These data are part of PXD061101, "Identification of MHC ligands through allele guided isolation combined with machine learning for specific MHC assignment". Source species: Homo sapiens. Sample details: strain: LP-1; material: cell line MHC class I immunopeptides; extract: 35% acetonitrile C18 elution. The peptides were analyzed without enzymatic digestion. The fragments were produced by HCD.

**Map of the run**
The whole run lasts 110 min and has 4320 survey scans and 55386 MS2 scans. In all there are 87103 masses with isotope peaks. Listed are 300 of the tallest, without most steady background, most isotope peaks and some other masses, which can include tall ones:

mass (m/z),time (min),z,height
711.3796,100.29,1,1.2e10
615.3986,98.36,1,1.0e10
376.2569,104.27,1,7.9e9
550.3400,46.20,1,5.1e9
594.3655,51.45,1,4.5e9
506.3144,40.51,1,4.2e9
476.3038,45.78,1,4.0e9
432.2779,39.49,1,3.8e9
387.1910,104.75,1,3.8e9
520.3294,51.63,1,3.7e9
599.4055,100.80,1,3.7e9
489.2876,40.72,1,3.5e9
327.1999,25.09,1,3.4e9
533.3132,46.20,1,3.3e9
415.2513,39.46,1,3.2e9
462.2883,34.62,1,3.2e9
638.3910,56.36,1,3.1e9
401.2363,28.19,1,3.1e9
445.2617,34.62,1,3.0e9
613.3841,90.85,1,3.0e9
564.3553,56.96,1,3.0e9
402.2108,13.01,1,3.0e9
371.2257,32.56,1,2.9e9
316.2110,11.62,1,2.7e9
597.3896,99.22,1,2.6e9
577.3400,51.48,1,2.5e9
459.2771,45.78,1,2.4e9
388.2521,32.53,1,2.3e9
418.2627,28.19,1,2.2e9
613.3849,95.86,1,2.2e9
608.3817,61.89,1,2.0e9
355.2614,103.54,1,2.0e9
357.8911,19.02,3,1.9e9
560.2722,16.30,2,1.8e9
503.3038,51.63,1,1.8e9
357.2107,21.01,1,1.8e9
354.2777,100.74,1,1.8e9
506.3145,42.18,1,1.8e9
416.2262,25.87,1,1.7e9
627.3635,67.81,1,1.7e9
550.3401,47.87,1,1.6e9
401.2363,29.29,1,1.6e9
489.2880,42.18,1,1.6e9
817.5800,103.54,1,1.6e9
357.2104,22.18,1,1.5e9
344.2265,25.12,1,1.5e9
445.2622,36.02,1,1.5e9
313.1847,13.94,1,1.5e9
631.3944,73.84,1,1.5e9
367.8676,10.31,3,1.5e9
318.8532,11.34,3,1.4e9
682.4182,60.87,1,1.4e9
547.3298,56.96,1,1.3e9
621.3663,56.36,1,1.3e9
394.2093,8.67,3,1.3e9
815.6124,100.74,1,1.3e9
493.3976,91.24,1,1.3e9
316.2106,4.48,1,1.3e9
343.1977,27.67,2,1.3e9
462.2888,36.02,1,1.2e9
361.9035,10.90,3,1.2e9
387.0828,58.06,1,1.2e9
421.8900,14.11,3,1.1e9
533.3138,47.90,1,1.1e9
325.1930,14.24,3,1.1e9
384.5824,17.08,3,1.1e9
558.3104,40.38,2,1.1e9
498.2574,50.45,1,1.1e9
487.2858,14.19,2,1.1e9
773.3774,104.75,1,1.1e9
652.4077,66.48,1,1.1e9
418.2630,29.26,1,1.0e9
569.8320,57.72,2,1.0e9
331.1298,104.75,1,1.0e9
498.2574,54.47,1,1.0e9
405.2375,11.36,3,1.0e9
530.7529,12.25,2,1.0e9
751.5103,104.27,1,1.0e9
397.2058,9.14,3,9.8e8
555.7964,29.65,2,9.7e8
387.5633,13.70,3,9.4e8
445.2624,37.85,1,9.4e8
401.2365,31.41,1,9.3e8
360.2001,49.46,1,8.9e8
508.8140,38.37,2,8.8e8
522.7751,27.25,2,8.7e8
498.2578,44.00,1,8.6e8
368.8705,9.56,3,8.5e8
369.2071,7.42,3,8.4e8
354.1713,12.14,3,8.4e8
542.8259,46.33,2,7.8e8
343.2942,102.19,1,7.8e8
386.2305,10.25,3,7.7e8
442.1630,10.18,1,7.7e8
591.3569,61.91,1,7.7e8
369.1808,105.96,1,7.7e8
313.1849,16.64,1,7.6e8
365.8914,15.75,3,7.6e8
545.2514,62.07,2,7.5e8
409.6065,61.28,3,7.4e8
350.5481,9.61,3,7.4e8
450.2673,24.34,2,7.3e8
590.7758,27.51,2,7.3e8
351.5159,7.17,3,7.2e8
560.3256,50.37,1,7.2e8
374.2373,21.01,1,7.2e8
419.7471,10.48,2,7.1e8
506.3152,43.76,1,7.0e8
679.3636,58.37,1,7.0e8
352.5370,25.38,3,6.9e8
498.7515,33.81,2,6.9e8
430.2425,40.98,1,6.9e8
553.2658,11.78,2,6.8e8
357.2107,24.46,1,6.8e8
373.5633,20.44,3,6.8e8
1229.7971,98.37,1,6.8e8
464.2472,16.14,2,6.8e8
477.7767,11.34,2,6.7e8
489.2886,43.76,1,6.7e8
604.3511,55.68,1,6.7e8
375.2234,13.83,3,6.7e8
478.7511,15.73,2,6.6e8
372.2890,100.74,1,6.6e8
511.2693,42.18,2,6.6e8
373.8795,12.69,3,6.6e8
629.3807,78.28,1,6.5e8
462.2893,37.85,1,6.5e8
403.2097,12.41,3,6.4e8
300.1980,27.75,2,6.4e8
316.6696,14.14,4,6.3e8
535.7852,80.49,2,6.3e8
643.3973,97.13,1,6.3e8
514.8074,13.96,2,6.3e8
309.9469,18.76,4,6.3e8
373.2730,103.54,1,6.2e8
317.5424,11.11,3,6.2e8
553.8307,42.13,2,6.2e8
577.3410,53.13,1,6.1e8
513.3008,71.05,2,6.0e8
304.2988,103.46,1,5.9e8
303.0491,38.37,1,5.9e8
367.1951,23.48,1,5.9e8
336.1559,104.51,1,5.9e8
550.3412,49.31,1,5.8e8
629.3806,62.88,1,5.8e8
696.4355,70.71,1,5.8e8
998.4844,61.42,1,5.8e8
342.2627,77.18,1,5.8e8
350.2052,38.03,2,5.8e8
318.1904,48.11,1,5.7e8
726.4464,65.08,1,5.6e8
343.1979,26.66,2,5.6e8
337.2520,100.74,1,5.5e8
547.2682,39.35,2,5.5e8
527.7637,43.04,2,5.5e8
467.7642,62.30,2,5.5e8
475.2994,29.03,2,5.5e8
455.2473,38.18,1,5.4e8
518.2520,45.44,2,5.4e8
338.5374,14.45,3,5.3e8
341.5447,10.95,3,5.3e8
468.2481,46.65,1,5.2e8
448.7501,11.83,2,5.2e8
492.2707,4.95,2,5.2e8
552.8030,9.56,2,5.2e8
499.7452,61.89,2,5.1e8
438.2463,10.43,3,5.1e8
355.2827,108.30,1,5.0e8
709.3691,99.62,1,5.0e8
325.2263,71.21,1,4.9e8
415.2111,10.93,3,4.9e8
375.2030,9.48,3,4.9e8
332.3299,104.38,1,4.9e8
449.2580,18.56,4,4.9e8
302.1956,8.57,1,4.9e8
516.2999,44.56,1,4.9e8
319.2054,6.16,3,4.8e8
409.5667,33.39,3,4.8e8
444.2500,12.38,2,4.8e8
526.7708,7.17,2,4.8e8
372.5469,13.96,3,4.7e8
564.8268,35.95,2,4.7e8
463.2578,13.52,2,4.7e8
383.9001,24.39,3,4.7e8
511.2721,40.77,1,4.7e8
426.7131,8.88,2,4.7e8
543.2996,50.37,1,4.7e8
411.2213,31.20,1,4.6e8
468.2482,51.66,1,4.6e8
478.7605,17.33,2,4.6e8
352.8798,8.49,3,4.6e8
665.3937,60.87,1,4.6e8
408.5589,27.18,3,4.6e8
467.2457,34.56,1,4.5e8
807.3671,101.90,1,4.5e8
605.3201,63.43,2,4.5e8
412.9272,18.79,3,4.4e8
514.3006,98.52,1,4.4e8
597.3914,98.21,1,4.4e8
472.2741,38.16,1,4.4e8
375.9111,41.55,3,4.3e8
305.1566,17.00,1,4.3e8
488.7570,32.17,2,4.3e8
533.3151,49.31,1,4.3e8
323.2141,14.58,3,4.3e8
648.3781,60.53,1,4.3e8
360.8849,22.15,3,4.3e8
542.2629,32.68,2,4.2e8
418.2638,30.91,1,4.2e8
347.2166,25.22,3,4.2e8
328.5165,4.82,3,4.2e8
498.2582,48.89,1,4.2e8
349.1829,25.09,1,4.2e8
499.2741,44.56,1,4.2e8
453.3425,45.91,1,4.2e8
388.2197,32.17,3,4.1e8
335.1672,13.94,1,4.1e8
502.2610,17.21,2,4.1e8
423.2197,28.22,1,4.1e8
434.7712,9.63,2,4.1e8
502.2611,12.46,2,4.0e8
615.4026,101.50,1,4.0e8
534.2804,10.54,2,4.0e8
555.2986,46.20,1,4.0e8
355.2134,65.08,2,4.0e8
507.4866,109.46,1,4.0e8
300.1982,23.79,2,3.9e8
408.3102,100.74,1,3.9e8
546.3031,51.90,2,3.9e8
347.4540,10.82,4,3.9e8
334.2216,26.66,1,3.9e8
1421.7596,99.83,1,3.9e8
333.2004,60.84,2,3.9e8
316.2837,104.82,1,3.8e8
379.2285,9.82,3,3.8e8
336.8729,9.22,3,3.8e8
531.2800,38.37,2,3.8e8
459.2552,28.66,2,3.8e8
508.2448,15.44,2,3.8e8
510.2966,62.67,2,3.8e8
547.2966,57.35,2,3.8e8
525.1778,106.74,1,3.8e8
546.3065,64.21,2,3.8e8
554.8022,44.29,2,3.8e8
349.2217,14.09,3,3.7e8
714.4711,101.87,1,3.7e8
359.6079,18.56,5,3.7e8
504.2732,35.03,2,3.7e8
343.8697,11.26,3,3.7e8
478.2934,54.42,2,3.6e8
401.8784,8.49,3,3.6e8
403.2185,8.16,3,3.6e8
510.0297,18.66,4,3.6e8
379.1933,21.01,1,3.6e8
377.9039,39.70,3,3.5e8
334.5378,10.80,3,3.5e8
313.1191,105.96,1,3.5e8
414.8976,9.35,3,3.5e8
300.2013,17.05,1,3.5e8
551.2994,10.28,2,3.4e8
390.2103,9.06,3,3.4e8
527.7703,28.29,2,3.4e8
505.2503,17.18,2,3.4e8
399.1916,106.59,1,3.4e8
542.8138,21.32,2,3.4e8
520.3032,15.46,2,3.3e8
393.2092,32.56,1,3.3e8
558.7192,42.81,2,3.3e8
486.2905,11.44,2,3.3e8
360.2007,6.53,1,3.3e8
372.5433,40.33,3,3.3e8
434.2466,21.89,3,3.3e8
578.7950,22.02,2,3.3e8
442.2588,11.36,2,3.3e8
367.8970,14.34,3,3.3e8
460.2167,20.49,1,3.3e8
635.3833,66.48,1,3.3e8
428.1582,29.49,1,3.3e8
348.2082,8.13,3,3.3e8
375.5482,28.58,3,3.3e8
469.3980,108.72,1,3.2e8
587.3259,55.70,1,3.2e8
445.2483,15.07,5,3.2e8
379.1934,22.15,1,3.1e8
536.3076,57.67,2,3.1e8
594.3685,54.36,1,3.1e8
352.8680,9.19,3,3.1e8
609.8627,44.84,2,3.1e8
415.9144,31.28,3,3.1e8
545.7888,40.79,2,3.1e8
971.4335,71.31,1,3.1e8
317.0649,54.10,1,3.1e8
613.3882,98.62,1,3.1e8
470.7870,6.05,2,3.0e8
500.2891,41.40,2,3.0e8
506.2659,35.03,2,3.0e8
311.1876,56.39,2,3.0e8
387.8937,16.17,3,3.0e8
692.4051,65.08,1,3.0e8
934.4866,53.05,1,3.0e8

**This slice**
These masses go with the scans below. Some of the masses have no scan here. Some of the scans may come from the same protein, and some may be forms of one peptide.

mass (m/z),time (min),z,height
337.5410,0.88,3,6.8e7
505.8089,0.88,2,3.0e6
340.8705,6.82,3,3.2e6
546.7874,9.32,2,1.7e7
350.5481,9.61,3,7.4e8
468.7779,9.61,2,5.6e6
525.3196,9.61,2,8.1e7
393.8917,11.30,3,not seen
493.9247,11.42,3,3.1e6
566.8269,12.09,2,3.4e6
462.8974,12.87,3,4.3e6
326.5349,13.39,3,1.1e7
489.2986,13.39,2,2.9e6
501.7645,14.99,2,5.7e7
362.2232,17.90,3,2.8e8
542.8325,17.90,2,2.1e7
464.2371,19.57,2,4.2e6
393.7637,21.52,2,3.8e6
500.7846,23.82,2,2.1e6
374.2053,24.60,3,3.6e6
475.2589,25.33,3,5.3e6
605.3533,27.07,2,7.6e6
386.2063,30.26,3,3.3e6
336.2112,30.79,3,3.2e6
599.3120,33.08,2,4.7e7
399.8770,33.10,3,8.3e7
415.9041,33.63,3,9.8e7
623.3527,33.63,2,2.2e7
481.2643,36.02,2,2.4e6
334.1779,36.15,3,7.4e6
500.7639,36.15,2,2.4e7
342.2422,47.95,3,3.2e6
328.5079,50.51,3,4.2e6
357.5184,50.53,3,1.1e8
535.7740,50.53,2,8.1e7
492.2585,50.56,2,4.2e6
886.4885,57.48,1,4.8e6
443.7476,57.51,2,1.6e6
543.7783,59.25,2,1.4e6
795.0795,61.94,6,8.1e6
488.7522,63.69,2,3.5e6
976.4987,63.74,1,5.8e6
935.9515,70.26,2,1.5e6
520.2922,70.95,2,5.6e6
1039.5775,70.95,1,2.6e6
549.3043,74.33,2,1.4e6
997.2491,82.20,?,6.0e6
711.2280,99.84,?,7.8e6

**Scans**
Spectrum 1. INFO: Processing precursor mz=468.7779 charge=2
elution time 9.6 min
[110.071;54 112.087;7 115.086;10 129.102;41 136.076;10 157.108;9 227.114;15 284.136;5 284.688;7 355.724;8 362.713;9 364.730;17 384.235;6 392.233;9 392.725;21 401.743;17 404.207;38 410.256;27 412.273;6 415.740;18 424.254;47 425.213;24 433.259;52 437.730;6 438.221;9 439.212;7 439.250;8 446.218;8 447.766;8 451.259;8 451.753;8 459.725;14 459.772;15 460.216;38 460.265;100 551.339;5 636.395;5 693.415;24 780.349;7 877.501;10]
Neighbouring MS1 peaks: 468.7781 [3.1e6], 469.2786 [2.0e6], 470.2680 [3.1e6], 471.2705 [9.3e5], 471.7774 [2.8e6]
Rank 1: RVRQLGHA (prob. 80%)
From: Integrin beta-7 (ITGB7, P26010), if the peptide is right
Fragment assignments:
| m/z | ion |
|---|---|
| 460.27 | prec-NH3(2+) |
| 110.07 | immonium H |
| 424.25 | b7(2+) |
| 693.42 | b6-NH3 |
| 415.74 | b7-NH3(2+) |
| 227.11 | y2 |
| 459.77 | prec-H2O(2+) |
| 355.72 | b6(2+) |
| 112.09 | immonium R-NH3 |
| 384.24 | internal-VRQ |
| 412.27 | b3 |
| 284.14 | y3 |
| 636.40 | b5-NH3 |

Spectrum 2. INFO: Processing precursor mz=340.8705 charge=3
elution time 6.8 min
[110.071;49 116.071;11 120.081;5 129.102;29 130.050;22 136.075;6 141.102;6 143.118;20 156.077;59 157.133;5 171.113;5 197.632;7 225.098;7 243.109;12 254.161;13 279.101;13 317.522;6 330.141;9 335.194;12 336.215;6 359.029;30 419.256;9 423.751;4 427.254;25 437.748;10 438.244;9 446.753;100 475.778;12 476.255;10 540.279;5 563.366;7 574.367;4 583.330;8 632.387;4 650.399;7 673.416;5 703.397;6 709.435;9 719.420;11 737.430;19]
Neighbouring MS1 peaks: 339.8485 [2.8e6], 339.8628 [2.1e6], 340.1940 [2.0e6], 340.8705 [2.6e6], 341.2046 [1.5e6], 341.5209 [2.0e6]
Rank 1: KPRVPLSSH (prob. 99%)
From: Ubiquitin carboxyl-terminal hydrolase 37 (USP37, Q86T82)
Fragment assignments:
| m/z | ion |
|---|---|
| 446.75 | y8(2+) |
| 156.08 | y1 |
| 110.07 | immonium H |
| 254.16 | internal-PR |
| 335.19 | prec-NH3(3+) |
| 243.11 | y2 |
| 437.75 | y8-H2O(2+) |
| 330.14 | y3 |
| 438.24 | y8-NH3(2+) |
| 650.40 | internal-PRVPLS |
| 563.37 | internal-PRVPL |
| 225.10 | y2-H2O |
| 540.28 | y5 |

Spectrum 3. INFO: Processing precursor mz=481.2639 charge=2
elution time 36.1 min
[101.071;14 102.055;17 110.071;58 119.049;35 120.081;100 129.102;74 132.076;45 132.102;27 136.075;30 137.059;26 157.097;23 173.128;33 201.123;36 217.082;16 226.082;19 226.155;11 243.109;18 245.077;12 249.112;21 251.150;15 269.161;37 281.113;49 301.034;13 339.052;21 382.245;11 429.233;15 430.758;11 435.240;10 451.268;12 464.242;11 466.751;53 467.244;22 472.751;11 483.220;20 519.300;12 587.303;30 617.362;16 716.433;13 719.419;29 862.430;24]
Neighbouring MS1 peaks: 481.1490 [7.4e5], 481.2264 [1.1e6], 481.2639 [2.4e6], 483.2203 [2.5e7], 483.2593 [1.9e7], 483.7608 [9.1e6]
Rank 1: NQSLHLHL (prob. 99%)
From: Synaptojanin-1 (SYNJ1, O43426)
Fragment assignments:
| m/z | ion |
|---|---|
| 110.07 | immonium H |
| 269.16 | y2 |
| 719.42 | y6 |
| 132.10 | y1 |
| 226.08 | b2-NH3 |
| 243.11 | b2 |
| 251.15 | y2-H2O |
| 101.07 | immonium Q |
| 451.27 | internal-SLHL |
| 519.30 | y4 |
| 472.75 | prec-NH3(2+) |
| 382.25 | y3 |

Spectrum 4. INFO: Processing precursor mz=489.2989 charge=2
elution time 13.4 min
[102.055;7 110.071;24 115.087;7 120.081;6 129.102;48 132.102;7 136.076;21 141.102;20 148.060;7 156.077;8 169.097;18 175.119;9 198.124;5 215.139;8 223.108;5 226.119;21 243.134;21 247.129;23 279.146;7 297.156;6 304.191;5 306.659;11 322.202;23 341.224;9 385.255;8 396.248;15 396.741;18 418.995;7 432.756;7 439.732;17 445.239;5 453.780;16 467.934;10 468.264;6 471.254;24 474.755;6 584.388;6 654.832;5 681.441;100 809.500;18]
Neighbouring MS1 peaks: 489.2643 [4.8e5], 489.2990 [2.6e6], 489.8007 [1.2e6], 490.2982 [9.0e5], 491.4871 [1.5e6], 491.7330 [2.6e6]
Rank 1: APQPAKPRL (prob. 99%)
From: Protein deacetylase HDAC6 (HDAC6, Q9UBN7)
Fragment assignments:
| m/z | ion |
|---|---|
| 681.44 | y6 |
| 141.10 | a2 |
| 809.50 | y7 |
| 396.74 | y7-NH3(2+) |
| 169.10 | b2 |
| 453.78 | y8(2+) |
| 341.22 | y6(2+) |
| 385.26 | y3 |
| 279.15 | b3-H2O |
| 132.10 | y1 |
| 297.16 | b3 |
| 584.39 | y5 |

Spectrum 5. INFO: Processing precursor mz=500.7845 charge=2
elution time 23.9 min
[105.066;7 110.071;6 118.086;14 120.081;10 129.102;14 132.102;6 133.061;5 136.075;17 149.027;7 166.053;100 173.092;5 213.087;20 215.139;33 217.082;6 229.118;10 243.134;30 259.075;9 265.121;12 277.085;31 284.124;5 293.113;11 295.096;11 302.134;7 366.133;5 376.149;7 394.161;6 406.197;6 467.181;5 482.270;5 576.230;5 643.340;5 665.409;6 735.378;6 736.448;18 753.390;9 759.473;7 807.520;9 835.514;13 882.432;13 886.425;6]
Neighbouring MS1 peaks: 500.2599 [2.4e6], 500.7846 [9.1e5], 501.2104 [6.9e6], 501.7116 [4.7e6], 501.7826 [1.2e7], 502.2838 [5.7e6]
Rank 1: VPRQALAVM(ox) (prob. 80%) / AVGRAPLAVM(ox) (prob. 10%)
Different peptides fit this precursor.
From: Coronin-7 (CORO7, P57737), if the peptide is right
Fragment assignments for the leading candidate:
| m/z | ion |
|---|---|
| 166.05 | y1 |
| 736.45 | b7 |
| 835.51 | b8 |
| 265.12 | y2 |
| 807.52 | a8 |
| 665.41 | b6 |

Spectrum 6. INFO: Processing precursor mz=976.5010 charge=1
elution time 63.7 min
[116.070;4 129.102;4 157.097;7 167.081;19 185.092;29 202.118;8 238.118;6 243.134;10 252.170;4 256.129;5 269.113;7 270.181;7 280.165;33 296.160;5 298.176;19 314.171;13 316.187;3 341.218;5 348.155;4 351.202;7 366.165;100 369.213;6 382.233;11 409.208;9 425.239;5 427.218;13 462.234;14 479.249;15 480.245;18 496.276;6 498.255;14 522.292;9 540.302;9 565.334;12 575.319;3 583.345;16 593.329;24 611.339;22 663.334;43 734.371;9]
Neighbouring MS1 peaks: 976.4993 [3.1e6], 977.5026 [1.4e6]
Rank 1: ELAPSLPSY (prob. 99%)
From: COMM domain-containing protein 2 (COMMD2, Q86X83)
Fragment assignments:
| m/z | ion |
|---|---|
| 366.17 | y3 |
| 663.33 | y6 |
| 280.17 | internal-PSL-H2O |
| 185.09 | internal-PS |
| 593.33 | b6-H2O |
| 611.34 | b6 |
| 167.08 | internal-PS-H2O |
| 298.18 | internal-PSL |
| 480.25 | b5-H2O |
| 583.35 | a6 |
| 479.25 | y4 |
| 498.26 | b5 |
| 314.17 | b3 |
| 243.13 | b2 |
| 734.37 | y7 |
| 269.11 | y2 |
| 157.10 | internal-PS-CO |
| 238.12 | internal-APS-H2O |
| 369.21 | internal-LAPS |
| 256.13 | internal-APS |
| 348.16 | y3-H2O |

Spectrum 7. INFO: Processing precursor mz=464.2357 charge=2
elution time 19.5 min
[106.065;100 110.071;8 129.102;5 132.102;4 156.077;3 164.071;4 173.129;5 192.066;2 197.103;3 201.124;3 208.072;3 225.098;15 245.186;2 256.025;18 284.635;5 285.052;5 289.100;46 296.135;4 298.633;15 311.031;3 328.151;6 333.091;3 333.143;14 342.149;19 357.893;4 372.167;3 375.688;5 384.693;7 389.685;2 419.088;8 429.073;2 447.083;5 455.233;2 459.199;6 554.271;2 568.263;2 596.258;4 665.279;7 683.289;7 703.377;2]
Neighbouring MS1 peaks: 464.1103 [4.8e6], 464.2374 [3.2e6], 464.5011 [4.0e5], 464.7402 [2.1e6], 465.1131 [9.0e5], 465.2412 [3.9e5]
Rank 1: SHAYHSIL (prob. 95%)
From: E3 ubiquitin-protein ligase synoviolin (SYVN1, Q86TM6)
Fragment assignments:
| m/z | ion |
|---|---|
| 342.15 | b6(2+) |
| 225.10 | b2 |
| 298.63 | b5(2+) |
| 333.14 | b6-H2O(2+) |
| 110.07 | immonium H |
| 665.28 | b6-H2O |
| 683.29 | b6 |
| 459.20 | b4 |
| 596.26 | b5 |
| 132.10 | y1 |
| 296.14 | b3 |
| 197.10 | a2 |
| 372.17 | internal-HAY |
| 703.38 | y6 |
| 568.26 | a5 |
| 245.19 | y2 |
| 389.69 | b7-H2O(2+) |
| 455.23 | prec-H2O(2+) |

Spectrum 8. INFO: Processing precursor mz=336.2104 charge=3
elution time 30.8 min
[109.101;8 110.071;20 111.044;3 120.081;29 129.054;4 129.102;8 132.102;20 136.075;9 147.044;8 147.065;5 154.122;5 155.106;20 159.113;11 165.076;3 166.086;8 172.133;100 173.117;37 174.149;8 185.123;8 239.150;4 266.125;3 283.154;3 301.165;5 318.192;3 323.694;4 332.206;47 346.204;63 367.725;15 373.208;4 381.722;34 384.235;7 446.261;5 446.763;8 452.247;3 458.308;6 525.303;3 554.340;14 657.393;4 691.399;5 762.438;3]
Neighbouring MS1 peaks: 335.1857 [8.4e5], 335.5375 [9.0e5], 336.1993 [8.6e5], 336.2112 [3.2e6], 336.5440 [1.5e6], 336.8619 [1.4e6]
Rank 1: VRQLGHALL (prob. 99%)
From: Integrin beta-7 (ITGB7, P26010)
Fragment assignments:
| m/z | ion |
|---|---|
| 346.20 | b6(2+) |
| 381.72 | b7(2+) |
| 120.08 | b2-NH3(2+) |
| 132.10 | y1 |
| 110.07 | immonium H |
| 554.34 | b5 |
| 384.24 | b3 |
| 691.40 | b6 |
| 373.21 | b7-NH3(2+) |
| 239.15 | b2-NH3 |
| 762.44 | b7 |
| 266.13 | internal-GHA |

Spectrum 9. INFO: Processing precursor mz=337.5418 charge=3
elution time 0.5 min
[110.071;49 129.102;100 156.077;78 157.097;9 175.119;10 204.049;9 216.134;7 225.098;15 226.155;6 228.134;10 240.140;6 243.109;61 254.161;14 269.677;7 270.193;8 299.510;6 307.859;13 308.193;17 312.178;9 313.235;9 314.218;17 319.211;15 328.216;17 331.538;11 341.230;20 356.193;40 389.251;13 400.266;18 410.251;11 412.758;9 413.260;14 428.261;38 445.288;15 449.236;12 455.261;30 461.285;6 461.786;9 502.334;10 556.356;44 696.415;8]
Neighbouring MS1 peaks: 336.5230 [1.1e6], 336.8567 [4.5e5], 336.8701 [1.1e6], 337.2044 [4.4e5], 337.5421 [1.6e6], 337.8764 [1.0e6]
Rank 1: RLASKVISH (prob. 99%)
From: tRNA (32-2'-O)-methyltransferase regulator THADA (THADA, Q6YHU6)
Fragment assignments:
| m/z | ion |
|---|---|
| 156.08 | y1 |
| 243.11 | y2 |
| 110.07 | immonium H |
| 556.36 | b5 |
| 356.19 | y3 |
| 428.26 | b4 |
| 455.26 | y4 |
| 341.23 | b3 |
| 400.27 | a4 |
| 328.22 | b6(2+) |
| 225.10 | y2-H2O |
| 319.21 | b6-H2O(2+) |
| 410.25 | b4-H2O |
| 331.54 | prec-H2O(3+) |
| 228.13 | y4(2+) |
| 313.24 | a3 |
| 270.19 | b2 |
| 216.13 | internal-SK |
| 269.68 | b5-H2O(2+) |

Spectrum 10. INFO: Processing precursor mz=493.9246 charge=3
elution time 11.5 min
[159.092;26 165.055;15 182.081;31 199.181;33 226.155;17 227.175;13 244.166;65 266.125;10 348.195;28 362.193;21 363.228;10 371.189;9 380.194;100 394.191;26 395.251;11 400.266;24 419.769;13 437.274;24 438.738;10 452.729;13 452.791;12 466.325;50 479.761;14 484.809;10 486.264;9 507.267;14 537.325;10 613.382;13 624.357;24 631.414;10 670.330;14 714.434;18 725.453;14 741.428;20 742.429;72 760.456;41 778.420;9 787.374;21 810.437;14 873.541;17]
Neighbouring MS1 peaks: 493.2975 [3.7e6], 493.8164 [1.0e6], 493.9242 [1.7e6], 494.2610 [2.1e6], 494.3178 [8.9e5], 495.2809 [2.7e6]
Rank 1: HQQLYWSHPRK (prob. 99%)
From: Small ribosomal subunit protein uS14 (RPS29, P62273)
Fragment assignments:
| m/z | ion |
|---|---|
| 159.09 | immonium W |
| 624.36 | y5 |
| 400.27 | y3 |
| 810.44 | y6 |
| 507.27 | b4 |
| 670.33 | b5 |
| 537.33 | y4 |
| 266.13 | b2 |

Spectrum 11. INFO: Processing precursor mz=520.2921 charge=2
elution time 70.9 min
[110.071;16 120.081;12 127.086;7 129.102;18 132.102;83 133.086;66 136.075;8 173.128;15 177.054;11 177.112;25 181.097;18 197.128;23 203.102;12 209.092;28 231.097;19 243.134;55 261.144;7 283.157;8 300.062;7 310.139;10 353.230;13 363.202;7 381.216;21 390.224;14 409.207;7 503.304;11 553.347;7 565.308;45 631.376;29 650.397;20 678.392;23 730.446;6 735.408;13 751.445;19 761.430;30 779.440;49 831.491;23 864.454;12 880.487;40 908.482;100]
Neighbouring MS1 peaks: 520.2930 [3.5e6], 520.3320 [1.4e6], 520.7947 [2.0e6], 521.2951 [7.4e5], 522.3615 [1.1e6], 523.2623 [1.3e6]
Rank 1: (pyro)-QPTVRITEL (prob. 99%)
From: DNA-directed RNA polymerase II subunit RPB3 (POLR2C, P19387)
Fragment assignments:
| m/z | ion |
|---|---|
| 908.48 | b8 |
| 132.10 | y1 |
| 243.13 | y2-H2O |
| 779.44 | b7 |
| 565.31 | b5 |
| 880.49 | a8 |
| 761.43 | b7-H2O |
| 631.38 | y5 |
| 209.09 | b2 |
| 678.39 | b6 |
| 831.49 | y7 |
| 381.22 | b7-H2O(2+) |
| 650.40 | a6 |
| 751.45 | a7 |
| 231.10 | internal-TE |
| 181.10 | a2 |
| 390.22 | b7(2+) |
| 203.10 | internal-TE-CO |
| 310.14 | b3 |
| 283.16 | b5(2+) |
| 261.14 | y2 |
| 409.21 | b4 |
| 730.45 | y6 |

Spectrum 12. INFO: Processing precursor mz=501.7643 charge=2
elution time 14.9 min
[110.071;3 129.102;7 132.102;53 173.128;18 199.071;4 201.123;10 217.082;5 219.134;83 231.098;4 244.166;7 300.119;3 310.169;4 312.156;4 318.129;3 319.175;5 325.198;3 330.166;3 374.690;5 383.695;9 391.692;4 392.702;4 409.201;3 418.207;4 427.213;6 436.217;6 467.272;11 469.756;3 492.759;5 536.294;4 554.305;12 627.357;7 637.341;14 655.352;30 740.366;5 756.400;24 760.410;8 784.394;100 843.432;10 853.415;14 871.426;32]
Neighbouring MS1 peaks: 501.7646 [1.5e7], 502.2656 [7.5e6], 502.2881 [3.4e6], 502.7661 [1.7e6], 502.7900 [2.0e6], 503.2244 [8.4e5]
Rank 1: APRAASTESL (prob. 99%)
From: GPI-anchor transamidase component GPAA1 (GPAA1, O43292)
Fragment assignments:
| m/z | ion |
|---|---|
| 784.39 | b8 |
| 219.13 | y2 |
| 132.10 | y1 |
| 871.43 | b9 |
| 655.35 | b7 |
| 756.40 | a8 |
| 853.42 | b9-H2O |
| 637.34 | b7-H2O |
| 554.31 | b6 |
| 467.27 | b5 |
| 201.12 | y2-H2O |
| 843.43 | a9 |
| 383.70 | b8-H2O(2+) |
| 627.36 | a7 |
| 436.22 | b9(2+) |
| 427.21 | b9-H2O(2+) |
| 492.76 | prec-H2O(2+) |
| 217.08 | internal-ES |
| 319.18 | b7-H2O(2+) |
| 536.29 | b6-H2O |
| 231.10 | internal-TE |
| 199.07 | internal-ES-H2O |
| 392.70 | b8(2+) |
| 325.20 | b3 |
| 330.17 | y3-H2O |
| 300.12 | internal-STE-H2O |
| 318.13 | internal-STE |

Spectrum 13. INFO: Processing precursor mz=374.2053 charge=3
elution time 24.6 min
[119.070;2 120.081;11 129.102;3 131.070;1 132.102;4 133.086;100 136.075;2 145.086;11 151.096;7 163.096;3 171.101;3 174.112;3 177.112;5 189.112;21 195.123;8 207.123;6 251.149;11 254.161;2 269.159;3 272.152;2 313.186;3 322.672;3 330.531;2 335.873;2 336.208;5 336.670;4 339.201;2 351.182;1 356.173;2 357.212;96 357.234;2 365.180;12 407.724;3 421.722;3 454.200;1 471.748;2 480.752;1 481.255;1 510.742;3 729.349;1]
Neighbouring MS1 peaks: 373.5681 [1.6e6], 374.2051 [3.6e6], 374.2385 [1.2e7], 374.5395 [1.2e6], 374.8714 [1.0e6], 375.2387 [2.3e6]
Rank 1: RPHGSHGLFL (prob. 90%)
From: GPI-anchor transamidase component GPAA1 (GPAA1, O43292)
Fragment assignments:
| m/z | ion |
|---|---|
| 365.18 | b7(2+) |
| 120.08 | immonium F |
| 132.10 | y1 |
| 336.67 | b6(2+) |
| 421.72 | b8(2+) |
| 254.16 | b2 |
| 119.07 | b2-NH3(2+) |
| 356.17 | b7-H2O(2+) |
| 729.35 | b7 |

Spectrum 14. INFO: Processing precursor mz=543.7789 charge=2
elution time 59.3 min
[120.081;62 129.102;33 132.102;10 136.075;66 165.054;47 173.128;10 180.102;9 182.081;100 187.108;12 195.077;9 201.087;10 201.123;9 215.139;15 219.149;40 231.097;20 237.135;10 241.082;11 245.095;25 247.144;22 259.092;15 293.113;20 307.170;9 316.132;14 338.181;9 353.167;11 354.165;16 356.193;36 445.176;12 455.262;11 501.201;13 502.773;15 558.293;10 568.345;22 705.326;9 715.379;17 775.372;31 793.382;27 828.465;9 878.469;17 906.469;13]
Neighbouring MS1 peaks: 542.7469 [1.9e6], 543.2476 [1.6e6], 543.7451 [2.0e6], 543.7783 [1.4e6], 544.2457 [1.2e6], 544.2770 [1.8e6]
Rank 1: EELM(ox)LVHSL (prob. 99%)
From: Protein deacetylase HDAC6 (HDAC6, Q9UBN7)
Fragment assignments:
| m/z | ion |
|---|---|
| 356.19 | y3 |
| 568.35 | y5 |
| 231.10 | a2 |
| 715.38 | y6 |
| 354.17 | b3-H2O |
| 259.09 | b2 |
| 501.20 | b4-H2O |
| 241.08 | b2-H2O |
| 455.26 | y4 |
| 132.10 | y1 |
| 338.18 | y3-H2O |
| 828.47 | y7 |
| 201.12 | y2-H2O |

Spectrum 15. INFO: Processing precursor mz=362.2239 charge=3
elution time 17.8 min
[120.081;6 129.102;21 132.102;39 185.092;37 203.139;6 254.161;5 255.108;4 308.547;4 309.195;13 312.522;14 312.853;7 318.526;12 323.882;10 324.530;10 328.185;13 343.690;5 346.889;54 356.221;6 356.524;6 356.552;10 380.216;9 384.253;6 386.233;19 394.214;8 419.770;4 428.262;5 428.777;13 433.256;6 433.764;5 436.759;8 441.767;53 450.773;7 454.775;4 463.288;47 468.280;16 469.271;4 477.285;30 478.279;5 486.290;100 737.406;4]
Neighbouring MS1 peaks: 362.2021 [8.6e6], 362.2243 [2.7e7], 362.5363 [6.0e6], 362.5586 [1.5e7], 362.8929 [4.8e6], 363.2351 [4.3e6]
Rank 1: DRNLRVKAL (prob. 90%)
From: Telomerase-binding protein EST1A (SMG6, Q86US8)
Fragment assignments:
| m/z | ion |
|---|---|
| 441.77 | b7(2+) |
| 132.10 | y1 |
| 477.29 | b8(2+) |
| 468.28 | b8-H2O(2+) |
| 328.19 | b5(2+) |
| 356.55 | prec-NH3(3+) |
| 323.88 | y8(3+) |
| 356.22 | prec-H2O(3+) |
| 203.14 | y2 |
| 433.26 | b7-NH3(2+) |
| 255.11 | b2-NH3 |
| 737.41 | b6-NH3 |

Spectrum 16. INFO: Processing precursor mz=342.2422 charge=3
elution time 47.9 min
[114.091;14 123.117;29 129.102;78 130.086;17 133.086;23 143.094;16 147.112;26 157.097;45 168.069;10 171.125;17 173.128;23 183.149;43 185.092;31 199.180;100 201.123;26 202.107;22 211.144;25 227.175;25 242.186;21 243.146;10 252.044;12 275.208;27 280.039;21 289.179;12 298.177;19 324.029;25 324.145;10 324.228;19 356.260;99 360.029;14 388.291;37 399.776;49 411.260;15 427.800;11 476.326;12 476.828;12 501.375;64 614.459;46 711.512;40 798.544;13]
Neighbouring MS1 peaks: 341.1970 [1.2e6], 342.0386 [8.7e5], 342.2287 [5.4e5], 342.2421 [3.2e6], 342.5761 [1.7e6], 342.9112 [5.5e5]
Rank 1: LISPIILKK (prob. 99%)
From: Lysine-specific demethylase 4B (KDM4B, O94953)
Fragment assignments:
| m/z | ion |
|---|---|
| 199.18 | a2 |
| 356.26 | y6(2+) |
| 129.10 | y1-H2O |
| 501.38 | y4 |
| 399.78 | y7(2+) |
| 614.46 | y5 |
| 157.10 | internal-SP-CO |
| 183.15 | internal-PI-CO |
| 711.51 | y6 |
| 388.29 | y3 |
| 185.09 | internal-SP |
| 275.21 | y2 |
| 147.11 | y1 |
| 201.12 | internal-IS |
| 211.14 | internal-PI |
| 227.18 | b2 |
| 173.13 | internal-IS-CO |
| 242.19 | internal-LK |
| 298.18 | internal-ISP |
| 324.23 | internal-PII |
| 130.09 | y1-NH3 |
| 411.26 | b4 |
| 798.54 | y7 |

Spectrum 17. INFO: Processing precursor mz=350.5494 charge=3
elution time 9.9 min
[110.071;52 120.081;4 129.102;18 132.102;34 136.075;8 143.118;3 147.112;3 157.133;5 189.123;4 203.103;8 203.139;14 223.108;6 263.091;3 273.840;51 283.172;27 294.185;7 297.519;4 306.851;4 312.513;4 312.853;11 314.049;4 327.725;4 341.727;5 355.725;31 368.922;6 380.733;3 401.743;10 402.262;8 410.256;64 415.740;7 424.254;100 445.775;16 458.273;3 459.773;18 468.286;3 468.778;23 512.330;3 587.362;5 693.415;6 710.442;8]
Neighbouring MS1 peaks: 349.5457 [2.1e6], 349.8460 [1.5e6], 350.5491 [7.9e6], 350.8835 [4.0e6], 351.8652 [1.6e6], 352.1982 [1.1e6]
Rank 1: RVRQLGHAL (prob. 90%)
From: Integrin beta-7 (ITGB7, P26010)
Fragment assignments:
| m/z | ion |
|---|---|
| 424.25 | b7(2+) |
| 110.07 | immonium H |
| 132.10 | y1 |
| 355.73 | b6(2+) |
| 459.77 | b8(2+) |
| 203.14 | y2 |
| 710.44 | b6 |
| 415.74 | b7-NH3(2+) |
| 693.42 | b6-NH3 |
| 120.08 | b2-NH3(2+) |

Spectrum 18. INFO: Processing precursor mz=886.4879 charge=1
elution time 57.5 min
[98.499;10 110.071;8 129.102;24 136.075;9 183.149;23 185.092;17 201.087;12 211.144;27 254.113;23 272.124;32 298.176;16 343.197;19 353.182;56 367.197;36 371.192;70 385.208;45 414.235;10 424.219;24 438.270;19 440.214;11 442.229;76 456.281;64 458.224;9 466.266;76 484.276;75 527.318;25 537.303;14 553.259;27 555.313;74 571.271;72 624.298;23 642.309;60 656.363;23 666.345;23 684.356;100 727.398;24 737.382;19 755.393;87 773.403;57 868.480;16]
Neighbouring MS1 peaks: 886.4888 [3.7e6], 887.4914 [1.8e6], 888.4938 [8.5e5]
Rank 1: IPSSVAEAL (prob. 99%)
From: Protection of telomeres protein 1 (POT1, Q9NUX5)
Fragment assignments:
| m/z | ion |
|---|---|
| 684.36 | b7 |
| 755.39 | b8 |
| 466.27 | b5-H2O |
| 442.23 | internal-PSSVA |
| 484.28 | b5 |
| 555.31 | b6 |
| 571.27 | internal-PSSVAE |
| 371.19 | internal-PSSV |
| 456.28 | a5 |
| 773.40 | y8 |
| 385.21 | b4 |
| 367.20 | b4-H2O |
| 272.12 | internal-PSS |
| 211.14 | b2 |
| 527.32 | a6 |
| 727.40 | a8 |
| 656.36 | a7 |
| 254.11 | internal-PSS-H2O |
| 183.15 | a2 |
| 666.35 | b7-H2O |
| 737.38 | b8-H2O |
| 185.09 | internal-PS |
| 298.18 | b3 |
| 868.48 | prec-H2O |
| 537.30 | b6-H2O |
| 201.09 | internal-AE |

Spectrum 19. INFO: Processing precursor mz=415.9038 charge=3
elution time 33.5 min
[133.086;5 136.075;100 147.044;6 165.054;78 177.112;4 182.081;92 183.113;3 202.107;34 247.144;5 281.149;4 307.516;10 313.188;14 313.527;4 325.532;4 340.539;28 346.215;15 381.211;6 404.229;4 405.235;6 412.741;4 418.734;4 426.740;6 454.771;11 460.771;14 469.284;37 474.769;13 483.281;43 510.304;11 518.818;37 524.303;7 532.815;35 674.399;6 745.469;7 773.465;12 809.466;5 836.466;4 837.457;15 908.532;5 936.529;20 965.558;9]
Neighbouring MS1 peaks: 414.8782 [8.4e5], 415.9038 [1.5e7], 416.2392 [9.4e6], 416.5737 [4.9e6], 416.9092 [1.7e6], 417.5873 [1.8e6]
Rank 1: KYKERFLVY (prob. 90%)
From: Proto-oncogene vav (VAV1, P15498)
Fragment assignments:
| m/z | ion |
|---|---|
| 136.08 | immonium Y |
| 182.08 | y1 |
| 483.28 | b7(2+) |
| 532.82 | b8(2+) |
| 936.53 | y7-H2O |
| 474.77 | b7-NH3(2+) |
| 965.56 | b7 |
| 524.30 | b8-NH3(2+) |
| 426.74 | b6(2+) |
| 281.15 | y2 |

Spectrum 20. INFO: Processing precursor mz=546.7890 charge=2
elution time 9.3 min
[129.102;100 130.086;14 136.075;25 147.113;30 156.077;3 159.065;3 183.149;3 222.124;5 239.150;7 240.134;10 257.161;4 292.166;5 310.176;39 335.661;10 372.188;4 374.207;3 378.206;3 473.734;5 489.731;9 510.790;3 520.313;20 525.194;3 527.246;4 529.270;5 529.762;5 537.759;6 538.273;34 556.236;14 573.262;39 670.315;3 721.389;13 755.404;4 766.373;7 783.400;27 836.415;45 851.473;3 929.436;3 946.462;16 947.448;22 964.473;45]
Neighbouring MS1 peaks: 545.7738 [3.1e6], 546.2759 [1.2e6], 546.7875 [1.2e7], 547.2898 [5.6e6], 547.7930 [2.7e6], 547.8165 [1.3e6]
Rank 1: KQDSNPLYK (prob. 99%)
From: Integrin beta-7 (ITGB7, P26010)
Fragment assignments:
| m/z | ion |
|---|---|
| 129.10 | y1-H2O |
| 836.42 | y7 |
| 964.47 | y8 |
| 310.18 | y2 |
| 573.26 | b5 |
| 538.27 | prec-NH3(2+) |
| 147.11 | y1 |
| 783.40 | b7 |
| 136.08 | immonium Y |
| 947.45 | y8-NH3 |
| 520.31 | y4 |
| 946.46 | b8 |
| 556.24 | b5-NH3 |
| 130.09 | y1-NH3 |
| 721.39 | y6 |
| 240.13 | b2-NH3 |
| 335.66 | b6(2+) |
| 239.15 | b2-H2O |
| 766.37 | b7-NH3 |
| 292.17 | y2-H2O |
| 473.73 | b8(2+) |
| 257.16 | b2 |
| 372.19 | b3 |
| 755.40 | a7 |
| 929.44 | b8-NH3 |
| 670.32 | b6 |
| 374.21 | internal-PLY |

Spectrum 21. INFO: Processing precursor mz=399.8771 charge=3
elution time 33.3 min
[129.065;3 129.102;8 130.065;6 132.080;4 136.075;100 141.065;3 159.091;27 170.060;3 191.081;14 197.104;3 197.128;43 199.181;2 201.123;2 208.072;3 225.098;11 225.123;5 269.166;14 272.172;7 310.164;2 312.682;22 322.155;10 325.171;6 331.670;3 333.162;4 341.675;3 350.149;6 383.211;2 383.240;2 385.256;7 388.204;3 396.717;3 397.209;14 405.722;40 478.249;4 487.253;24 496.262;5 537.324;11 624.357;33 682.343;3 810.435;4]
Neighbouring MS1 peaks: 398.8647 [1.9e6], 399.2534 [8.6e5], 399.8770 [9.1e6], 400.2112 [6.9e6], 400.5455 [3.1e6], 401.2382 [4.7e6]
Relative to scan 10, this peptide measures about 282.14 Da lighter. Recurring here: that scan's y4, y5 and y6. Moved by the same mass: scan 10's b4 to 225.12 (b2 here).
Rank 1: (pyro)-QLYWSHPRK (prob. 99%)
From: Small ribosomal subunit protein uS14 (RPS29, P62273)
Fragment assignments:
| m/z | ion |
|---|---|
| 136.08 | immonium Y |
| 197.13 | a2 |
| 405.72 | y6(2+) |
| 624.36 | y5 |
| 159.09 | immonium W |
| 487.25 | y7(2+) |
| 312.68 | y5(2+) |
| 269.17 | y4(2+) |
| 397.21 | y6-NH3(2+) |
| 537.32 | y4 |
| 225.10 | internal-SH |
| 322.16 | internal-YW-CO |
| 129.10 | y1-H2O |
| 325.17 | y7(3+) |
| 350.15 | internal-YW |
| 225.12 | b2 |
| 810.44 | y6 |
| 478.25 | y7-H2O(2+) |
| 197.10 | internal-SH-CO |
| 396.72 | y6-H2O(2+) |
| 383.24 | y3-NH3 |

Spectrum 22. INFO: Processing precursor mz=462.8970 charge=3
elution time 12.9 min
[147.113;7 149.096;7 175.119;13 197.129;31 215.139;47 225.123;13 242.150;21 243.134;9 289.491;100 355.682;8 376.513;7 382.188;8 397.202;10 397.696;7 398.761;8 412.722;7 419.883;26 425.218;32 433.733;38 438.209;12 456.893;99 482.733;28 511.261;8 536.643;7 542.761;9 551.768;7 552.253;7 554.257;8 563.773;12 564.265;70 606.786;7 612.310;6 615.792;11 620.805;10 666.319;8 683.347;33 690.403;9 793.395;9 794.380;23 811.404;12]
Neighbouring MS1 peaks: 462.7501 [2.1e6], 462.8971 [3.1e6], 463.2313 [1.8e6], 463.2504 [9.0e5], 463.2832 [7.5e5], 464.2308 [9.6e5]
Rank 1: EIYDRREYSR (prob. 99%)
From: Integrin beta-7 (ITGB7, P26010)
Fragment assignments:
| m/z | ion |
|---|---|
| 456.89 | prec-H2O(3+) |
| 564.27 | y8-NH3(2+) |
| 215.14 | a2 |
| 433.73 | y6(2+) |
| 425.22 | y3 |
| 482.73 | y7-NH3(2+) |
| 419.88 | y9(3+) |
| 175.12 | y1 |
| 225.12 | b2-H2O |
| 563.77 | y8-H2O(2+) |
| 620.81 | y9-NH3(2+) |
| 243.13 | b2 |
| 554.26 | y4 |
| 355.68 | y5(2+) |
| 382.19 | y8(3+) |
| 606.79 | b9(2+) |

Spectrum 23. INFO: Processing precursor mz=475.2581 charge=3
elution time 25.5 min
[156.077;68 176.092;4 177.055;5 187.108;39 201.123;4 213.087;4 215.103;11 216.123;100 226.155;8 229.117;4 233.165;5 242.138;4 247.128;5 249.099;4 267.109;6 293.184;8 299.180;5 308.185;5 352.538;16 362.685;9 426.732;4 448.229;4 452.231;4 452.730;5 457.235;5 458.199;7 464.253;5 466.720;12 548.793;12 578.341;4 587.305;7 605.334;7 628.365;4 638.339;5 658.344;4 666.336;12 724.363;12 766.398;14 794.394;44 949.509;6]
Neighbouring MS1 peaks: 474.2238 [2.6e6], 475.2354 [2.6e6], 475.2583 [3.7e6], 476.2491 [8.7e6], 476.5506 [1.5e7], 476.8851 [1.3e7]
Rank 1: DVLFPKHFHQR (prob. 99%)
From: TPR and ankyrin repeat-containing protein 1 (TRANK1, O15050)
Fragment assignments:
| m/z | ion |
|---|---|
| 187.11 | a2 |
| 548.79 | y8(2+) |
| 724.36 | y5 |
| 215.10 | b2 |
| 362.69 | y5(2+) |
| 587.31 | y4 |
| 605.33 | y9(2+) |
| 949.51 | y7 |
| 426.73 | y6(2+) |

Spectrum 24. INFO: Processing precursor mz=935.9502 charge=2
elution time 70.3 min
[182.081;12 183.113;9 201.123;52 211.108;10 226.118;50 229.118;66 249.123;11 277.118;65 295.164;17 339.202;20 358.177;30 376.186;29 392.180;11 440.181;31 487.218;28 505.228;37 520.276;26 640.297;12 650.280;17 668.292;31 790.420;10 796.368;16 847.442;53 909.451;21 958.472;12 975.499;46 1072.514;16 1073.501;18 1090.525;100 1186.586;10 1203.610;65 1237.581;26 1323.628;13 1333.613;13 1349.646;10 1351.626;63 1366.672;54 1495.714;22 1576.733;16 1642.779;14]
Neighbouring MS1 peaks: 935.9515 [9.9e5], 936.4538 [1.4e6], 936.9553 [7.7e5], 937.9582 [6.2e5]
Rank 1: EVFEYIDQGRNPQLY (prob. 99%)
From: Mediator of RNA polymerase II transcription subunit 10 (MED10, Q9BTT4)
Fragment assignments:
| m/z | ion |
|---|---|
| 1090.53 | y9 |
| 229.12 | b2 |
| 277.12 | internal-FE |
| 1203.61 | y10 |
| 1351.63 | b11 |
| 1366.67 | y11 |
| 847.44 | y7 |
| 201.12 | a2 |
| 226.12 | internal-PQ |
| 975.50 | y8 |
| 505.23 | b4 |
| 440.18 | internal-FEY |
| 668.29 | b5 |
| 358.18 | b3-H2O |
| 376.19 | b3 |
| 487.22 | b4-H2O |
| 520.28 | y4 |
| 1237.58 | b10 |
| 1495.71 | y12 |
| 339.20 | internal-PQL |
| 1073.50 | y9-NH3 |
| 295.16 | y2 |
| 650.28 | b5-H2O |
| 1576.73 | b13 |
| 1072.51 | y9-H2O |
| 1642.78 | y13 |
| 1323.63 | a11 |
| 1333.61 | b11-H2O |
| 640.30 | a5 |
| 958.47 | y8-NH3 |
| 182.08 | y1 |
| 392.18 | internal-YID |
| 249.12 | internal-FE-CO |
| 211.11 | b2-H2O |
| 790.42 | y6 |
| 1186.59 | y10-NH3 |
| 1349.65 | y11-NH3 |

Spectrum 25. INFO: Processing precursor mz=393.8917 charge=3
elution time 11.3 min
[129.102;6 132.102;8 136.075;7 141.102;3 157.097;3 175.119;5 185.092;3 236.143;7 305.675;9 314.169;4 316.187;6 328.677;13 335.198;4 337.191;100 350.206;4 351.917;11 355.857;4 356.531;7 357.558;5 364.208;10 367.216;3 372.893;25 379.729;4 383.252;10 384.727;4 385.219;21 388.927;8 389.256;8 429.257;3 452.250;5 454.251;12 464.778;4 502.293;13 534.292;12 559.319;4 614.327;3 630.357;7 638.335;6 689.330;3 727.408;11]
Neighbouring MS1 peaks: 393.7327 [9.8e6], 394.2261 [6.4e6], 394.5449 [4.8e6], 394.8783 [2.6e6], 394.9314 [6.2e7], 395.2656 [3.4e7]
Rank 1: unidentified

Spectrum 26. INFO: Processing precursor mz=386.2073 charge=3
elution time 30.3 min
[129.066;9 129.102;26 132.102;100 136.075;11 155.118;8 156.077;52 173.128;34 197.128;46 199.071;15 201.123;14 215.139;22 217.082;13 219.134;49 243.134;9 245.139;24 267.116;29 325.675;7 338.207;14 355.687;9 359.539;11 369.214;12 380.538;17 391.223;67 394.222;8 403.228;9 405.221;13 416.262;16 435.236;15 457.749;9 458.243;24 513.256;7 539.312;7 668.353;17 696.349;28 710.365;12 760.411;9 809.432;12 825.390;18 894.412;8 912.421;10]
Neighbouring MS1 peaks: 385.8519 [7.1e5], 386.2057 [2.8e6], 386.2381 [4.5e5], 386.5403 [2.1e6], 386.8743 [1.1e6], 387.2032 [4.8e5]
Rank 1: LEQPELVESL (prob. 99%)
From: Leucine-rich repeat-containing protein 36 (LRRC36, Q1X8D7)
Fragment assignments:
| m/z | ion |
|---|---|
| 132.10 | y1 |
| 219.13 | y2 |
| 215.14 | a2 |
| 380.54 | prec-NH3(3+) |
| 201.12 | y2-H2O |
| 710.37 | b6 |
| 809.43 | b7 |
| 243.13 | b2 |

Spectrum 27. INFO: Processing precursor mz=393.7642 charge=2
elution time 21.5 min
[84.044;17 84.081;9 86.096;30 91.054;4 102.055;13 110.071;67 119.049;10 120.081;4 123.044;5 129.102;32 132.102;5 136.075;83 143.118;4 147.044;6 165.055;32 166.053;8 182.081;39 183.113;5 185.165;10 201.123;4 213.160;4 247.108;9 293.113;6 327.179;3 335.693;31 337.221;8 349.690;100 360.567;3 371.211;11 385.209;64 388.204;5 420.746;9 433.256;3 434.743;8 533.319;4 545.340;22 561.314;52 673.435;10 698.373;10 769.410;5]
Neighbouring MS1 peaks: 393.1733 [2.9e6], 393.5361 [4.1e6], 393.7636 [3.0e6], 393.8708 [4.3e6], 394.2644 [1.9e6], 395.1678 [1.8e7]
Rank 1: not identified

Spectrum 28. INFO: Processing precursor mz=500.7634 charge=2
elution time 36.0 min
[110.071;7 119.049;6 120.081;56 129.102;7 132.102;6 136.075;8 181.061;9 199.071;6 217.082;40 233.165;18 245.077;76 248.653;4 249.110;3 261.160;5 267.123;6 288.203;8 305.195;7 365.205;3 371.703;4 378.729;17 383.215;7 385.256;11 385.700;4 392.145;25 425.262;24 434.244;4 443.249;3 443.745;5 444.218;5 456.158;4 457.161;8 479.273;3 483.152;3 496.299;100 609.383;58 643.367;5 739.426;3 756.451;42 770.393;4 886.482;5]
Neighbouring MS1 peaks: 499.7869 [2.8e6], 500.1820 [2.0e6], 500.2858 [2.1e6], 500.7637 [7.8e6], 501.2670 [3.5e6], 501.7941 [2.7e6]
Rank 1: DEFIAHRL (prob. 99%)
From: DNA-directed RNA polymerase II subunit RPB3 (POLR2C, P19387)
Fragment assignments:
| m/z | ion |
|---|---|
| 496.30 | y4 |
| 245.08 | b2 |
| 609.38 | y5 |
| 120.08 | immonium F |
| 756.45 | y6 |
| 217.08 | a2 |
| 392.15 | b3 |
| 425.26 | y3 |
| 233.17 | internal-FI-CO |
| 378.73 | y6(2+) |
| 288.20 | y2 |
| 110.07 | immonium H |
| 305.20 | y5(2+) |
| 132.10 | y1 |
| 261.16 | internal-FI |
| 434.24 | y7-H2O(2+) |
| 248.65 | y4(2+) |
| 479.27 | y4-NH3 |
| 443.25 | y7(2+) |
| 365.21 | internal-AHR |
| 739.43 | y6-NH3 |

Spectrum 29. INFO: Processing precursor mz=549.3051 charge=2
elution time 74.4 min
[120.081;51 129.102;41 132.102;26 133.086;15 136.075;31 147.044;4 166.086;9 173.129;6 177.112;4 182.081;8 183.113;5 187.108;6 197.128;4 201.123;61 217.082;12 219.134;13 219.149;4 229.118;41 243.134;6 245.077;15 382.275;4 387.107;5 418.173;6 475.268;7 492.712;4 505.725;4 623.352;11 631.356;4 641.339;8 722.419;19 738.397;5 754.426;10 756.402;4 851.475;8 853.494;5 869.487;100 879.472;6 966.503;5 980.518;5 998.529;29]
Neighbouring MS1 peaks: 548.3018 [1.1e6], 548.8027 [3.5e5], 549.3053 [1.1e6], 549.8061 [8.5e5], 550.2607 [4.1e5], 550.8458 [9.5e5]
Rank 1: VEFVRFTSL (prob. 99%)
From: Nurim (NRM, Q8IXM6)
Fragment assignments:
| m/z | ion |
|---|---|
| 869.49 | y7 |
| 201.12 | a2 |
| 120.08 | immonium F |
| 229.12 | b2 |
| 998.53 | y8 |
| 132.10 | y1 |
| 722.42 | y6 |
| 219.13 | y2 |
| 623.35 | y5 |
| 851.48 | y7-H2O |
| 879.47 | b7 |
| 980.52 | y8-H2O |
| 966.50 | b8 |
| 631.36 | b5 |

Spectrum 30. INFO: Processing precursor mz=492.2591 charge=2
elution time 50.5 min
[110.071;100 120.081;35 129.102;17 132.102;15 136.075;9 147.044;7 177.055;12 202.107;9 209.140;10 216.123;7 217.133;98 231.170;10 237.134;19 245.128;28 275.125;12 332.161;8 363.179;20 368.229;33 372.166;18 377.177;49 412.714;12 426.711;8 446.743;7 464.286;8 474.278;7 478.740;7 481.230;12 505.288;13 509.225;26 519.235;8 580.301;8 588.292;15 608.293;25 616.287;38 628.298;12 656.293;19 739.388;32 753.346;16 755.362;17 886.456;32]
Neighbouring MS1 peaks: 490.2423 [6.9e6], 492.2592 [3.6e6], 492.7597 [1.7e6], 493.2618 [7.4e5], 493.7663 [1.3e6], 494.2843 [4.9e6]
Rank 1: PFSFHHVL (prob. 99%)
From: Integrin beta-7 (ITGB7, P26010)
Fragment assignments:
| m/z | ion |
|---|---|
| 110.07 | immonium H |
| 217.13 | a2 |
| 377.18 | b6(2+) |
| 616.29 | b5 |
| 120.08 | immonium F |
| 368.23 | y3 |
| 739.39 | y6 |
| 886.46 | y7 |
| 245.13 | b2 |
| 509.23 | internal-SFHH |
| 237.13 | internal-HV |
| 372.17 | internal-SFH |
| 753.35 | b6 |
| 132.10 | y1 |
| 588.29 | a5 |
| 505.29 | y4 |
| 275.13 | internal-HH |
| 231.17 | y2 |
| 209.14 | internal-HV-CO |
| 519.24 | internal-FSFH |
| 332.16 | b3 |
| 426.71 | b7(2+) |

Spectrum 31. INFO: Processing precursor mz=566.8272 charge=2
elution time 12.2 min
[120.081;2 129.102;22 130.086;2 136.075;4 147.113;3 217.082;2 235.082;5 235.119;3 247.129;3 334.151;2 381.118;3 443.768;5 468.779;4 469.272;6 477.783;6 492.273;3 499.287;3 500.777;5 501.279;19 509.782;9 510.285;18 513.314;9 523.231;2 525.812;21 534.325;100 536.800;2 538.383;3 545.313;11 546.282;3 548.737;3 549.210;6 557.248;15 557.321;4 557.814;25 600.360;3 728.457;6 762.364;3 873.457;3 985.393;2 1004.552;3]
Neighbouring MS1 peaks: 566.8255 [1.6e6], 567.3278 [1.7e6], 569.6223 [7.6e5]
Rank 1: KPRAFKGTDL (prob. 99%)
From: Tigger transposable element-derived protein 2 (TIGD2, Q4W5G0)
Fragment assignments:
| m/z | ion |
|---|---|
| 501.28 | b9(2+) |
| 728.46 | b6 |
| 443.77 | b8(2+) |
| 1004.55 | y9 |
| 247.13 | y2 |
| 492.27 | b9-H2O(2+) |
| 600.36 | b5 |
| 120.08 | immonium F |

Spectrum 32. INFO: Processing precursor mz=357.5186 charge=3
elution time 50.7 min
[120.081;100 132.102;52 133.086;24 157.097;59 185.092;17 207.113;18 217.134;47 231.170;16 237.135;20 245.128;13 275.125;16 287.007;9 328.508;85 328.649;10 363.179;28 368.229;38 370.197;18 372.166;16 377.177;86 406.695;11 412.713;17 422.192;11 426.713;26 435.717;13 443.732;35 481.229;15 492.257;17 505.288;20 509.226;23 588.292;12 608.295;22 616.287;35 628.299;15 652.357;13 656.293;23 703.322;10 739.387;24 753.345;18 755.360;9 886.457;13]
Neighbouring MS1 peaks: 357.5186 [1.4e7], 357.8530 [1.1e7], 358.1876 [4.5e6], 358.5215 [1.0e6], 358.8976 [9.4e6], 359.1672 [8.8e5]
Against scan 30, this peptide measures about 87.03 Da heavier. The peaks in common include scan 30's y1, y2, y3, y4, y6 and y7. Shifted by that mass: that scan's b5 to 703.32 (b6 here).
Rank 1: SPFSFHHVL (prob. 99%)
From: Integrin beta-7 (ITGB7, P26010)
Fragment assignments:
| m/z | ion |
|---|---|
| 120.08 | immonium F |
| 328.51 | y8(3+) |
| 157.10 | a2 |
| 132.10 | y1 |
| 217.13 | internal-PF-CO |
| 368.23 | y3 |
| 616.29 | internal-PFSFH |
| 443.73 | y7(2+) |
| 739.39 | y6 |
| 509.23 | internal-SFHH |
| 505.29 | y4 |
| 237.14 | internal-HV |
| 370.20 | y6(2+) |
| 753.35 | internal-PFSFHH |
| 492.26 | y8(2+) |
| 185.09 | b2 |
| 372.17 | internal-SFH |
| 231.17 | y2 |
| 275.13 | internal-HH |
| 245.13 | internal-PF |
| 886.46 | y7 |
| 652.36 | y5 |
| 422.19 | internal-FHH |
| 703.32 | b6 |

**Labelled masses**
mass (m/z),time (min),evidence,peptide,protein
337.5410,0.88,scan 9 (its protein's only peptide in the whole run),RLASKVISH,THADA (rests on one peptide)
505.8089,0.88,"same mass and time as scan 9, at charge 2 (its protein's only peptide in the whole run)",RLASKVISH,THADA (rests on one peptide)
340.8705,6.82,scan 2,KPRVPLSSH,USP37
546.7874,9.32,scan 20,KQDSNPLYK,ITGB7
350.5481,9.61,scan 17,RVRQLGHAL,ITGB7
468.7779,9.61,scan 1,RVRQLGHA (uncertain),"ITGB7, if the peptide is right"
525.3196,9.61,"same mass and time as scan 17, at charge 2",RVRQLGHAL,ITGB7
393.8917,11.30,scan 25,unassigned,-
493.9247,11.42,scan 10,HQQLYWSHPRK,RPS29
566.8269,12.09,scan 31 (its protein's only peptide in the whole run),KPRAFKGTDL,TIGD2 (rests on one peptide)
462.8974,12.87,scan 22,EIYDRREYSR,ITGB7
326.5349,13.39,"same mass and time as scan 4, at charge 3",APQPAKPRL,HDAC6
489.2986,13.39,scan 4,APQPAKPRL,HDAC6
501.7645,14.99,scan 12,APRAASTESL,GPAA1
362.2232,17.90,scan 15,DRNLRVKAL,SMG6
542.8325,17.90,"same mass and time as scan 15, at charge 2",DRNLRVKAL,SMG6
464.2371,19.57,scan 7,SHAYHSIL,SYVN1
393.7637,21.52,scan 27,unassigned,-
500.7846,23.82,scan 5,VPRQALAVM(ox) (uncertain),"CORO7, if the peptide is right"
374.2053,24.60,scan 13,RPHGSHGLFL,GPAA1
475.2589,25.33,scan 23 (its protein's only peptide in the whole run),DVLFPKHFHQR,TRANK1 (rests on one peptide)
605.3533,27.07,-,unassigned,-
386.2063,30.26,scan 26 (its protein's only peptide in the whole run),LEQPELVESL,LRRC36 (rests on one peptide)
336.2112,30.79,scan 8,VRQLGHALL,ITGB7
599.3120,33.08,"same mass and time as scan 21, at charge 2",(pyro)-QLYWSHPRK,RPS29
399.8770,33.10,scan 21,(pyro)-QLYWSHPRK,RPS29
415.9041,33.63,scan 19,KYKERFLVY,VAV1
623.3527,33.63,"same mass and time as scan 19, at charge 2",KYKERFLVY,VAV1
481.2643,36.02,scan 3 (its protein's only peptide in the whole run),NQSLHLHL,SYNJ1 (rests on one peptide)
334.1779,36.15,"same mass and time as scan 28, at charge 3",DEFIAHRL,POLR2C
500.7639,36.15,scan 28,DEFIAHRL,POLR2C
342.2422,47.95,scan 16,LISPIILKK,KDM4B
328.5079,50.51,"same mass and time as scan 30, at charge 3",PFSFHHVL,ITGB7
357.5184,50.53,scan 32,SPFSFHHVL,ITGB7
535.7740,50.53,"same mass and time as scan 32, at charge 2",SPFSFHHVL,ITGB7
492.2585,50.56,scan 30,PFSFHHVL,ITGB7
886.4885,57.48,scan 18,IPSSVAEAL,POT1
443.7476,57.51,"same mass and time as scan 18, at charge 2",IPSSVAEAL,POT1
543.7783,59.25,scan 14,EELM(ox)LVHSL,HDAC6
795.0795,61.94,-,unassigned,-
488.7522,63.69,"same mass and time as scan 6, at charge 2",ELAPSLPSY,COMMD2
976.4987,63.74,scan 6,ELAPSLPSY,COMMD2
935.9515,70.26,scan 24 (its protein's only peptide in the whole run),EVFEYIDQGRNPQLY,MED10 (rests on one peptide)
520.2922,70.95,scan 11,(pyro)-QPTVRITEL,POLR2C
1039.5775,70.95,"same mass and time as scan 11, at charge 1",(pyro)-QPTVRITEL,POLR2C
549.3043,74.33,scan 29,VEFVRFTSL,NRM
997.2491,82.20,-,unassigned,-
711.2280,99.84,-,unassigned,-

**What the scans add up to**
- Scans 4 and 14: 2 peptides of Protein deacetylase HDAC6 (HDAC6, Q9UBN7). These scans cover residues 139-147 and 855-863 of its 1215 residues.
- Scans 8, 17, 20, 22, 30 and 32: 6 peptides of Integrin beta-7 (ITGB7, P26010). These scans cover residues 170-179, 225-233, 751-760 and 771-779 of its 798 residues. Scan 1 may belong here too.
- Scans 10 and 21: 2 peptides of Small ribosomal subunit protein uS14 (RPS29, P62273). These scans cover residues 3-13 of its 56 residues.
- Scans 11 and 28: 2 peptides of DNA-directed RNA polymerase II subunit RPB3 (POLR2C, P19387). These scans cover residues 6-14 and 61-68 of its 275 residues.
- Scans 12 and 13: 2 peptides of GPI-anchor transamidase component GPAA1 (GPAA1, O43292). These scans cover residues 135-144 and 301-310 of its 621 residues.